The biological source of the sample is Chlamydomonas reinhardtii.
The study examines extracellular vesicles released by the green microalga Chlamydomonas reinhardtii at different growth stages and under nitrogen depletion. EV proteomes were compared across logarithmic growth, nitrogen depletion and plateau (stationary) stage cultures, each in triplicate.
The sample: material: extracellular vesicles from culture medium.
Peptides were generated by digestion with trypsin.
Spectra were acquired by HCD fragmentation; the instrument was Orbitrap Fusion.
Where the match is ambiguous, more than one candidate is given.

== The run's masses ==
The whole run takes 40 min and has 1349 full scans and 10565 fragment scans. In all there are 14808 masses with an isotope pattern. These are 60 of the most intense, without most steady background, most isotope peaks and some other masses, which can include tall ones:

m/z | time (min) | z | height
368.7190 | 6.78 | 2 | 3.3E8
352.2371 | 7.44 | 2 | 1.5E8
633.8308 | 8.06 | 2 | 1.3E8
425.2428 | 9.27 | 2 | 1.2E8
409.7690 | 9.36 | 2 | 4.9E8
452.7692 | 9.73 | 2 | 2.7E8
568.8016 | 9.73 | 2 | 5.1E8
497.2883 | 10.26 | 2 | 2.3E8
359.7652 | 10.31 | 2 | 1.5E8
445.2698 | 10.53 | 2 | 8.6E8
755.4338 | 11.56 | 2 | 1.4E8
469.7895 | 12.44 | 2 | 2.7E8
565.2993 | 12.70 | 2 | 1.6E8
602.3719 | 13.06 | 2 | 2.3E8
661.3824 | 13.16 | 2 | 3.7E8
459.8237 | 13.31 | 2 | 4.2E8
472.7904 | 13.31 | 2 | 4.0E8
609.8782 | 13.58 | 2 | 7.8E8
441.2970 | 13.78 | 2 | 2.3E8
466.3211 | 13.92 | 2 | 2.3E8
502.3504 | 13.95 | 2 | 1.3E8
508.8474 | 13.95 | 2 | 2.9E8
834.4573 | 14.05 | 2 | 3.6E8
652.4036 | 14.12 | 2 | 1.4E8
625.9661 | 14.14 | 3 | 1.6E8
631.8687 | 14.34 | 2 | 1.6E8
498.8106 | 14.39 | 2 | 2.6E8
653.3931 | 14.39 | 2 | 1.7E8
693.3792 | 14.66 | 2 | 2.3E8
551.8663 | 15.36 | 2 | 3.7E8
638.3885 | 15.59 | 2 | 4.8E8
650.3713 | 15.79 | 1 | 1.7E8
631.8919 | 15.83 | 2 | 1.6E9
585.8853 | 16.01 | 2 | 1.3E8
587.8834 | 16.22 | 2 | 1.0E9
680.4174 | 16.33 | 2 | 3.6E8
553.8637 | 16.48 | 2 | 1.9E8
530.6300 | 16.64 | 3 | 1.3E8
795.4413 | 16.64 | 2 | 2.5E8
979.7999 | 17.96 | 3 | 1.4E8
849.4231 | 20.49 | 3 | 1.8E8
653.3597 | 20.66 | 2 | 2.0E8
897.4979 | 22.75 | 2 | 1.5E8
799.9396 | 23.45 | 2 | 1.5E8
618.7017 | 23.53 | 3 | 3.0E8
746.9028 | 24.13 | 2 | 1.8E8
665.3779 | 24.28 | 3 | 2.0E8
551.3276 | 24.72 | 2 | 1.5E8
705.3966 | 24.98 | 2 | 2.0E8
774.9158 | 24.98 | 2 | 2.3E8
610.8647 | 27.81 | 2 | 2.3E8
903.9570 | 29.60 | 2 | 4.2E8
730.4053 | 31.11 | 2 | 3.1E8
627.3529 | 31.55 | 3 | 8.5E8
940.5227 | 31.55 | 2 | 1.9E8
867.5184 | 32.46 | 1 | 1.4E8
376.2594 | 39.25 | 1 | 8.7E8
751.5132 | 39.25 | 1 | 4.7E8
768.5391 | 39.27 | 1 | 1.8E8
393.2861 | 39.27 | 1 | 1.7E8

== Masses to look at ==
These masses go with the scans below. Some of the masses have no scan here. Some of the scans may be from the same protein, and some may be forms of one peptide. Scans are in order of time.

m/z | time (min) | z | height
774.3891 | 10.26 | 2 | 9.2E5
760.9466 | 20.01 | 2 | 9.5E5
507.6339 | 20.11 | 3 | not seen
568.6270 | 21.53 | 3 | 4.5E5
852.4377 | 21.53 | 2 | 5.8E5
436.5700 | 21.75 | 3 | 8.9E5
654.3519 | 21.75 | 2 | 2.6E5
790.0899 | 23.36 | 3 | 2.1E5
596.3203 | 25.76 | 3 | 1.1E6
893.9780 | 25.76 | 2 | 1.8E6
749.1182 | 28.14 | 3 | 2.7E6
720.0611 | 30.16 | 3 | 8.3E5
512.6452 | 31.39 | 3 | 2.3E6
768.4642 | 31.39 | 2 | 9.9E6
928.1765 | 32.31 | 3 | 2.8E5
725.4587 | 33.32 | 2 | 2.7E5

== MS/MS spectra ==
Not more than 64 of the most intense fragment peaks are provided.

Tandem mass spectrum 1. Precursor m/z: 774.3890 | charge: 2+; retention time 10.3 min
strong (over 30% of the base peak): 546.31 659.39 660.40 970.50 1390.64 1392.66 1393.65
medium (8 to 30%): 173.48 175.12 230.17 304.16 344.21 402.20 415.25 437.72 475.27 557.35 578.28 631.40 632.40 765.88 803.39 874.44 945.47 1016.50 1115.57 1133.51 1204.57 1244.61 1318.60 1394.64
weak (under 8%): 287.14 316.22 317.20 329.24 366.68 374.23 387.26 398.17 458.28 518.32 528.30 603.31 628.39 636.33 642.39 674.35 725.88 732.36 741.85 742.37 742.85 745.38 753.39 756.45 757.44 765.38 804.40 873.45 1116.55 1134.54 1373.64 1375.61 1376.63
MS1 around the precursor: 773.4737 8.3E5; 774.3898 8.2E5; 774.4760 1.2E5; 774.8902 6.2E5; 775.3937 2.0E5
Peptide call: [TMT6plex]-NAM[Dioxidation]PGAAAAVEER (very likely, 90%)
Protein: cGMP-dependent protein kinase (CPKG1, Q695H0)
Fragment assignments: 175.12: y1 | 230.17: whole tag | 287.14: y2-NH3 | 304.16: y2 | 316.22: a1 | 344.21: b1 | 387.26: a2 | 415.25: b2 | 578.28: b3 | 603.31: y5 | 674.35: y6 | 732.36: b5 | 745.38: y7 | 765.38: prec-H2O 2+ | 765.88: prec-NH3 2+ | 803.39: b6 | 873.45: y9 | 874.44: b7 | 945.47: b8 | 970.50: y10 | 1016.50: b9 | 1115.57: b10 | 1133.51: y11 | 1204.57: y12 | 1244.61: b11 | 1373.64: b12

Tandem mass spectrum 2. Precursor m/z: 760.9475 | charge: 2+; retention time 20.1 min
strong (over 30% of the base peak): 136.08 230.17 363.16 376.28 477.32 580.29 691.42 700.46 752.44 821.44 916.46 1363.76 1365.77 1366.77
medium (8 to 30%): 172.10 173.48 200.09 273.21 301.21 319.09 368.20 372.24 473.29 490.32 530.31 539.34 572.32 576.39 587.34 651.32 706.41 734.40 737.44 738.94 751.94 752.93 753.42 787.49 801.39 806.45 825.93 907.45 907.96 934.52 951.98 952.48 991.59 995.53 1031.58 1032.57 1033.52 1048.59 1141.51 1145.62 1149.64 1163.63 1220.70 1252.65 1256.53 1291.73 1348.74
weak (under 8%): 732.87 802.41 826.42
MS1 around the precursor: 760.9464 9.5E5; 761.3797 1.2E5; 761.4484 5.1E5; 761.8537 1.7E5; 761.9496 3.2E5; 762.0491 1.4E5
Peptide call: [TMT6plex]-AATGGFSPINK[TMT6plex] (near certain, 99%)
Protein: Uncharacterized protein (CHLRE_12g532050v5, A0A2K3D4W4)
Fragment assignments: 230.17: whole tag | 273.21: a1 | 301.21: b1 | 372.24: b2 | 376.28: y1 | 473.29: b3 | 490.32: y2 | 530.31: b4 | 587.34: b5 | 700.46: y4 | 706.41: a6 | 734.40: b6 | 751.94: prec-H2O 2+ | 752.44: prec-NH3 2+ | 787.49: y5 | 821.44: b7 | 991.59: y7 | 1031.58: b9 | 1048.59: y8 | 1145.62: b10 | 1149.64: y9 | 1220.70: y10

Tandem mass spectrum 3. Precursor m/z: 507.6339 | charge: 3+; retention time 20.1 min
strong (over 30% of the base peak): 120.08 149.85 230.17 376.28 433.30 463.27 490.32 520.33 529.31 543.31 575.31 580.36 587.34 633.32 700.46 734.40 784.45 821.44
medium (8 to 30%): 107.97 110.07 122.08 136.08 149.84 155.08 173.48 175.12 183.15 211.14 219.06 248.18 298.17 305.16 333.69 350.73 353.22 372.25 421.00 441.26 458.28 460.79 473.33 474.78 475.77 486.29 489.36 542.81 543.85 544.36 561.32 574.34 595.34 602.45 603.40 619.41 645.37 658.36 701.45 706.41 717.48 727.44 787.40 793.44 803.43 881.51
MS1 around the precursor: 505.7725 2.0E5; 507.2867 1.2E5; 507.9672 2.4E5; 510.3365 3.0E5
The same neutral mass as scan 2, in a different charge state and at about the same time. Recurring here: scan 2's b2, b5, b6, b7, y1, y2 and y4.
Peptide call: [TMT6plex]-AATGGFSPINK[TMT6plex] (near certain, 99%)
Protein: Uncharacterized protein (CHLRE_12g532050v5, A0A2K3D4W4)
Fragment assignments: 120.08: imm(F) | 230.17: whole tag | 298.17: internal SPI | 350.73: y4 2+ | 372.25: b2 | 376.28: y1 | 490.32: y2 | 587.34: b5 | 603.40: y3 | 700.46: y4 | 706.41: a6 | 734.40: b6 | 793.44: a7 | 803.43: b7-H2O | 821.44: b7

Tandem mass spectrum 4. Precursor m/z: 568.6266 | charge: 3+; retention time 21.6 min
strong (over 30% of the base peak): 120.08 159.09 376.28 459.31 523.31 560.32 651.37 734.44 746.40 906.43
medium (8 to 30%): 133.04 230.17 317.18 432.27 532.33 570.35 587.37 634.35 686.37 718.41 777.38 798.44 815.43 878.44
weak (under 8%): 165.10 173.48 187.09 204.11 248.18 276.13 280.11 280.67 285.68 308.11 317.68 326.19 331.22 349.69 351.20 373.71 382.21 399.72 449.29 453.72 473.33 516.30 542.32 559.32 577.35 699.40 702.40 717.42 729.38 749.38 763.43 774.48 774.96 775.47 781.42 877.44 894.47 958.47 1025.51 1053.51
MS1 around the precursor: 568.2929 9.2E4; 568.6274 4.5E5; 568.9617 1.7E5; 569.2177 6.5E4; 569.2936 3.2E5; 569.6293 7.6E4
Peptide call: [TMT6plex]-TTQWC[Carbamidomethyl]FQM[Oxidation]K[TMT6plex] (near certain, 99%)
Protein: Apple domain-containing protein (CHLRE_02g145950v5, A0A2K3E3Q2)
Fragment assignments: 120.08: imm(F) | 133.04: imm(C(cam)) | 159.09: imm(W) | 230.17: whole tag | 276.13: internal FQ | 280.11: internal C[Carbamidomethyl]F-CO | 308.11: internal C[Carbamidomethyl]F | 326.19: y3 2+ | 331.22: b1 | 376.28: y1 | 399.72: y4 2+ | 432.27: b2 | 459.31: y2-CH4SO | 523.31: y2 | 532.33: a3 | 542.32: b3-H2O | 560.32: b3 | 587.37: y3-CH4SO | 634.35: y3-NH3 | 651.37: y3 | 718.41: a4 | 729.38: b4-NH3 | 734.44: y4-CH4SO | 746.40: b4 | 781.42: y4-NH3 | 798.44: y4 | 878.44: a5 | 894.47: y5-CH4SO | 906.43: b5 | 958.47: y5 | 1025.51: a6 | 1053.51: b6

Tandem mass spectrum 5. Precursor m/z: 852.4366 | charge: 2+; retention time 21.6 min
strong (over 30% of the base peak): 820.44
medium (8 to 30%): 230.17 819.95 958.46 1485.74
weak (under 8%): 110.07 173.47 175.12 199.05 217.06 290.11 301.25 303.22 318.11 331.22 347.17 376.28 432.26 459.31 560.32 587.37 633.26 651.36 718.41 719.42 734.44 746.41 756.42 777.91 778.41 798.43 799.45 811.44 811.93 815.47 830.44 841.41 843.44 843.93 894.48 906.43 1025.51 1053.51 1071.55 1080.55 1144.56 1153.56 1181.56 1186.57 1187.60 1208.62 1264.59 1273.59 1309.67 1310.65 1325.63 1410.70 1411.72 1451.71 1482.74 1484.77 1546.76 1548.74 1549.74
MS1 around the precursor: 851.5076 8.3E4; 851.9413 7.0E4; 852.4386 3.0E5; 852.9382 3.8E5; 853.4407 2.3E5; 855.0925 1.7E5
The same neutral mass as scan 4, at another charge and at about the same time. Shared peaks include that scan's b3, b4, b5, b6, y1, y3, y4 and y5.
Peptide call: [TMT6plex]-TTQWC[Carbamidomethyl]FQM[Oxidation]K[TMT6plex] (near certain, 99%)
Protein: Apple domain-containing protein (CHLRE_02g145950v5, A0A2K3E3Q2)
Fragment assignments: 230.17: whole tag | 303.22: a1 | 331.22: b1 | 376.28: y1 | 432.26: b2 | 459.31: y2-CH4SO | 560.32: b3 | 587.37: y3-CH4SO | 651.36: y3 | 718.41: a4 | 734.44: y4-CH4SO | 746.41: b4 | 798.43: y4 | 820.44: prec-CH4SO 2+ | 843.44: prec-H2O 2+ | 843.93: prec-NH3 2+ | 894.48: y5-CH4SO | 906.43: b5 | 958.46: y5 | 1025.51: a6 | 1053.51: b6 | 1080.55: y6-CH4SO | 1144.56: y6 | 1153.56: a7 | 1181.56: b7 | 1264.59: b8-CH4SO

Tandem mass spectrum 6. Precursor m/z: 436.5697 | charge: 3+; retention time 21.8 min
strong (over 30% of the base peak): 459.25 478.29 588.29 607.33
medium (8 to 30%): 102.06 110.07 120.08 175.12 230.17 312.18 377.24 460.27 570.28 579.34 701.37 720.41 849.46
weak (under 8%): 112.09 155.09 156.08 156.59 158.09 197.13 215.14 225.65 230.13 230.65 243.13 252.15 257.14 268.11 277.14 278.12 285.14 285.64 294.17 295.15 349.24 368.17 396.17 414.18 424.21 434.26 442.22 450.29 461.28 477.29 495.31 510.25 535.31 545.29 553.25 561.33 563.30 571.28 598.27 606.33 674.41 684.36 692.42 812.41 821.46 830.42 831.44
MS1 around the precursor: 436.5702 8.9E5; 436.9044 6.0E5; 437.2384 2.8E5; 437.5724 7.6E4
Peptide call: [TMT6plex]-FTELEFHR (near certain, 99%)
Protein: cGMP-dependent protein kinase (CPKG1, Q695H0)
Fragment assignments: 102.06: imm(E) | 110.07: imm(H) | 112.09: imm(R-NH3) | 120.08: imm(F) | 156.59: y2 2+ | 158.09: y1-NH3 | 175.12: y1 | 215.14: internal EL-CO | 230.13: y3 2+ | 230.17: whole tag | 243.13: internal EL | 257.14: internal FH-CO | 285.14: internal FH | 285.64: y4-H2O 2+ | 294.17: y2-H2O | 295.15: y2-NH3 | 312.18: y2 | 349.24: a1 | 377.24: b1 | 396.17: internal EFH-H2O | 414.18: internal EFH | 442.22: y3-NH3 | 450.29: a2 | 459.25: y3 | 478.29: b2 | 570.28: y4-H2O | 579.34: a3 | 588.29: y4 | 607.33: b3 | 692.42: a4 | 701.37: y5 | 720.41: b4 | 812.41: y6-H2O | 821.46: a5 | 830.42: y6 | 849.46: b5

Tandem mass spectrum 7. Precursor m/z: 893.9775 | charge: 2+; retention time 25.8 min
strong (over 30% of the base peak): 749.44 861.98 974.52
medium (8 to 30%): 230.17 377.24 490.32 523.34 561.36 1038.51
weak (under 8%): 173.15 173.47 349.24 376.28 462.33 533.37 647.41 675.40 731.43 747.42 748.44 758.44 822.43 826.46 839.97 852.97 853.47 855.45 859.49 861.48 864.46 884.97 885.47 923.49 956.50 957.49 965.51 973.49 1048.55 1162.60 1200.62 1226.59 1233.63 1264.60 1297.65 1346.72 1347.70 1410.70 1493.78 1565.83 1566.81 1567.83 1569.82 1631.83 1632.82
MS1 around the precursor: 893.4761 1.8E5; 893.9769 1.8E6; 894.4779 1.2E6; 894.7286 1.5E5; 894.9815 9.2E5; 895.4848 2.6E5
Peptide call: [TMT6plex]-FLANM[Oxidation]TDPEFK[TMT6plex] (near certain, 99%)
Protein: cGMP-dependent protein kinase (CPKG1, Q695H0)
Fragment assignments: 230.17: whole tag | 349.24: a1 | 376.28: y1 | 377.24: b1 | 462.33: a2 | 490.32: b2 | 523.34: y2 | 533.37: a3 | 561.36: b3 | 647.41: a4 | 675.40: b4 | 731.43: y4-H2O | 749.44: y4 | 758.44: b5-CH4SO | 822.43: b5 | 859.49: b6-CH4SO | 861.98: prec-CH4SO 2+ | 864.46: y5 | 884.97: prec-H2O 2+ | 885.47: prec-NH3 2+ | 923.49: b6 | 965.51: y6 | 974.52: b7-CH4SO | 1038.51: b7 | 1048.55: y7-CH4SO | 1162.60: y8-CH4SO | 1200.62: b9-CH4SO | 1226.59: y8 | 1233.63: y9-CH4SO | 1264.60: b9 | 1346.72: y10-CH4SO | 1410.70: y10

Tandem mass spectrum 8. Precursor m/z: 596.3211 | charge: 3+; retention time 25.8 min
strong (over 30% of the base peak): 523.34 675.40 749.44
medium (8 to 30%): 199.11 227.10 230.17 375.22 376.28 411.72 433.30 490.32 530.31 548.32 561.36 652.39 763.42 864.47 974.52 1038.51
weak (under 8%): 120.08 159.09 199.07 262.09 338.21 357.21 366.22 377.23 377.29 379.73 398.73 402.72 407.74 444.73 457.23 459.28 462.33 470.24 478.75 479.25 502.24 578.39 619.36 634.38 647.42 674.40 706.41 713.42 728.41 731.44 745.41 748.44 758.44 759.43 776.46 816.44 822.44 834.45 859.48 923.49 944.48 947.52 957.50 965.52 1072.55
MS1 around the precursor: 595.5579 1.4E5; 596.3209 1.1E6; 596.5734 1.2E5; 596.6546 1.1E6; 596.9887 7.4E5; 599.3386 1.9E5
Same neutral mass as scan 7, at another charge and at about the same time. The peaks in common include scan 7's b5, b6, b7, y1, y2, y4, y5 and y6.
Peptide call: [TMT6plex]-FLANM[Oxidation]TDPEFK[TMT6plex] (near certain, 99%)
Protein: cGMP-dependent protein kinase (CPKG1, Q695H0)
Fragment assignments: 120.08: imm(F) | 199.11: internal PE-CO | 227.10: internal PE | 230.17: whole tag | 262.09: internal NM[Oxidation] | 366.22: y4-H2O 2+ | 375.22: y4 2+ | 376.28: y1 | 377.23: b1 | 462.33: a2 | 490.32: b2 | 523.34: y2 | 561.36: b3 | 634.38: y3-H2O | 652.39: y3 | 675.40: b4 | 749.44: y4 | 758.44: b5-CH4SO | 822.44: b5 | 859.48: b6-CH4SO | 864.47: y5 | 923.49: b6 | 965.52: y6 | 974.52: b7-CH4SO | 1038.51: b7

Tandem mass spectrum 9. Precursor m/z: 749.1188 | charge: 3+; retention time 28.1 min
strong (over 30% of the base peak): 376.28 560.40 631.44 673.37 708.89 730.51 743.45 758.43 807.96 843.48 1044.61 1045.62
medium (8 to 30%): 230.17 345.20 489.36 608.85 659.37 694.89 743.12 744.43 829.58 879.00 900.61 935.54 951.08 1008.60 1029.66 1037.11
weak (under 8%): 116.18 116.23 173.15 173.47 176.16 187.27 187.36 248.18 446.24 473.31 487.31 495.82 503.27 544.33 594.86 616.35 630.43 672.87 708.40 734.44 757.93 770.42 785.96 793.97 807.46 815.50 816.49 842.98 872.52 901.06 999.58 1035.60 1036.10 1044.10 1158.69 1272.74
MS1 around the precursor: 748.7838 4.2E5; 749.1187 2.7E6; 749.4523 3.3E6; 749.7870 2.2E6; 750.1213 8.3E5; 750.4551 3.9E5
Peptide call: [TMT6plex]-DTGLK[TMT6plex]NEEAVVAALK[TMT6plex] (near certain, 99%)
Protein: cGMP-dependent protein kinase (CPKG1, Q695H0)
Fragment assignments: 230.17: whole tag | 345.20: b1 | 376.28: y1 | 446.24: b2 | 487.31: b5 2+ | 489.36: y2 | 503.27: b3 | 544.33: b6 2+ | 560.40: y3 | 608.85: b7 2+ | 616.35: b4 | 631.44: y4 | 673.37: b8 2+ | 708.89: b9 2+ | 730.51: y5 | 743.12: prec-H2O 3+ | 743.45: prec-NH3 3+ | 758.43: b10 2+ | 807.96: b11 2+ | 815.50: y11 2+ | 829.58: y6 | 843.48: b12 2+ | 879.00: b13 2+ | 900.61: y7 | 935.54: b14 2+ | 951.08: y14 2+ | 1029.66: y8 | 1158.69: y9 | 1272.74: y10

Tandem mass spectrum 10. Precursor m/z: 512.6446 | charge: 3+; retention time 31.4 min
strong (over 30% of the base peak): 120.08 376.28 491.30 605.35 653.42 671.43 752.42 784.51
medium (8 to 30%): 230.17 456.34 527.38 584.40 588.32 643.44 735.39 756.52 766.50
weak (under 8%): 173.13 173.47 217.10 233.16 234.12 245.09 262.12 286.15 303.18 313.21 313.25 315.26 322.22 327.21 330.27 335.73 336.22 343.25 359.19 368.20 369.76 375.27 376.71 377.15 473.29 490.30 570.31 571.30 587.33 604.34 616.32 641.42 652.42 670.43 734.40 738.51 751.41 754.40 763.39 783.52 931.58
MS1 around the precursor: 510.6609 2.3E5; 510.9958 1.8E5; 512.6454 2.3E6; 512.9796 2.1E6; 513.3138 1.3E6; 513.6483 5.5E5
Peptide call: [TMT6plex]-LLAGSIFNDK[TMT6plex] (near certain, 99%)
Protein: cGMP-dependent protein kinase (CPKG1, Q695H0)
Fragment assignments: 120.08: imm(F) | 230.17: whole tag | 234.12: internal FN-CO | 262.12: internal FN | 303.18: y3 2+ | 315.26: a1 | 343.25: b1 | 368.20: y4-NH3 2+ | 376.28: y1 | 376.71: y4 2+ | 377.15: internal FND | 456.34: b2 | 473.29: y2-H2O | 491.30: y2 | 527.38: b3 | 584.40: b4 | 587.33: y3-H2O | 588.32: y3-NH3 | 605.35: y3 | 643.44: a5 | 653.42: b5-H2O | 671.43: b5 | 734.40: y4-H2O | 735.39: y4-NH3 | 752.42: y4 | 756.52: a6 | 766.50: b6-H2O | 784.51: b6 | 931.58: b7

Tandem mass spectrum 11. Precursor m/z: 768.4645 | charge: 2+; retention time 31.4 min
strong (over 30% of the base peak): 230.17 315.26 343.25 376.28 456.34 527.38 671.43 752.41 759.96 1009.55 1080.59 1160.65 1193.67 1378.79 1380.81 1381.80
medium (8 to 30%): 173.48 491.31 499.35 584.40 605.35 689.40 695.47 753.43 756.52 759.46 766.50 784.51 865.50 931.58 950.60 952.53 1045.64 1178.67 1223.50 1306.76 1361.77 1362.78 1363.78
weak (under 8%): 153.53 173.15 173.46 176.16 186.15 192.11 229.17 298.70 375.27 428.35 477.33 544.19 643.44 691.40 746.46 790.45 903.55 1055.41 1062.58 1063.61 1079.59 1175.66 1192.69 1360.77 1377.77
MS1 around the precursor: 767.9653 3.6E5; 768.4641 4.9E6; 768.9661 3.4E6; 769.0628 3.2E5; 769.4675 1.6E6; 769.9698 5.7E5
Same neutral mass as scan 10, in a different charge state and at about the same time. Shared peaks include that scan's b4, b5, b6, b7, y1, y2, y3 and y4.
Peptide call: [TMT6plex]-LLAGSIFNDK[TMT6plex] (near certain, 99%)
Protein: cGMP-dependent protein kinase (CPKG1, Q695H0)
Fragment assignments: 230.17: whole tag | 315.26: a1 | 343.25: b1 | 376.28: y1 | 428.35: a2 | 456.34: b2 | 491.31: y2 | 527.38: b3 | 584.40: b4 | 605.35: y3 | 671.43: b5 | 752.41: y4 | 756.52: a6 | 759.46: prec-H2O 2+ | 759.96: prec-NH3 2+ | 766.50: b6-H2O | 784.51: b6 | 865.50: y5 | 931.58: b7 | 952.53: y6 | 1009.55: y7 | 1045.64: b8 | 1062.58: y8-H2O | 1080.59: y8 | 1160.65: b9 | 1175.66: y9-H2O | 1193.67: y9

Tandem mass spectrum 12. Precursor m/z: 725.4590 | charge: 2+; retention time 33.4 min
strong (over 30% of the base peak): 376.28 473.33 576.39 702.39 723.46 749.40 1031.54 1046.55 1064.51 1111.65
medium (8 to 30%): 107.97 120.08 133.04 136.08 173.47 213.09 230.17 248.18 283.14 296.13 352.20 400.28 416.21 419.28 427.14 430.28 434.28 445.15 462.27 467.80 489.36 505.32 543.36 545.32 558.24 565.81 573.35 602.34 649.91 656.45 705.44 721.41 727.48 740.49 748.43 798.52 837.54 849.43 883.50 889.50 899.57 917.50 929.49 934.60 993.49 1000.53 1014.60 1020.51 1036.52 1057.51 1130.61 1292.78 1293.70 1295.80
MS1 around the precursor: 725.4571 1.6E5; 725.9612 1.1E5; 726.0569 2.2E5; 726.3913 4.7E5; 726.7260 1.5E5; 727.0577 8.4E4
Peptide call: [TMT6plex]-GITAFLIEK[TMT6plex] (toss-up, 55%)
Protein: Isovaleryl-CoA dehydrogenase, mitochondrial (CHLRE_06g296400v5, A8IPE0), if the peptide is right
Fragment assignments: 120.08: imm(F) | 230.17: whole tag | 376.28: y1 | 400.28: b2 | 473.33: a3 | 505.32: y2 | 573.35: y8-H2O 2+

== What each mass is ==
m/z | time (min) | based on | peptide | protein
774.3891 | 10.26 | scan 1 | [TMT6plex]-NAM[Dioxidation]PGAAAAVEER | CPKG1
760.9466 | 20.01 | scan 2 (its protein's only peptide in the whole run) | [TMT6plex]-AATGGFSPINK[TMT6plex] | Uncharacterized protein (A0A2K3D4W4) (rests on one peptide)
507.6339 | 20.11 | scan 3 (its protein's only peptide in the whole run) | [TMT6plex]-AATGGFSPINK[TMT6plex] | Uncharacterized protein (A0A2K3D4W4) (rests on one peptide)
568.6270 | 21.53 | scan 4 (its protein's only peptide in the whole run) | [TMT6plex]-TTQWC[Carbamidomethyl]FQM[Oxidation]K[TMT6plex] | Apple domain-containing protein (A0A2K3E3Q2) (rests on one peptide)
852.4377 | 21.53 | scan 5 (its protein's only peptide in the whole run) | [TMT6plex]-TTQWC[Carbamidomethyl]FQM[Oxidation]K[TMT6plex] | Apple domain-containing protein (A0A2K3E3Q2) (rests on one peptide)
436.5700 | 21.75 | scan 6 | [TMT6plex]-FTELEFHR | CPKG1
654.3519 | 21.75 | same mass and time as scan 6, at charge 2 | [TMT6plex]-FTELEFHR | CPKG1
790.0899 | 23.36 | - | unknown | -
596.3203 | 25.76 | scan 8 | [TMT6plex]-FLANM[Oxidation]TDPEFK[TMT6plex] | CPKG1
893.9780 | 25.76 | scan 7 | [TMT6plex]-FLANM[Oxidation]TDPEFK[TMT6plex] | CPKG1
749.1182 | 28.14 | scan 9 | [TMT6plex]-DTGLK[TMT6plex]NEEAVVAALK[TMT6plex] | CPKG1
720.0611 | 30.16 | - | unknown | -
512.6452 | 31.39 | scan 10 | [TMT6plex]-LLAGSIFNDK[TMT6plex] | CPKG1
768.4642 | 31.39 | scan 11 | [TMT6plex]-LLAGSIFNDK[TMT6plex] | CPKG1
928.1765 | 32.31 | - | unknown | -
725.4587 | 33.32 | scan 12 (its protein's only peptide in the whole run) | [TMT6plex]-GITAFLIEK[TMT6plex] (uncertain) | Isovaleryl-CoA dehydrogenase, mitochondrial (A8IPE0), if the peptide is right (rests on one peptide)

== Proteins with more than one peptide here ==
- Scans 1, 6, 7, 8, 9, 10 and 11: 5 peptides of cGMP-dependent protein kinase (CPKG1, Q695H0). These scans cover residues 536-550, 554-564, 628-637, 681-693 and 700-707 of its 1027 residues.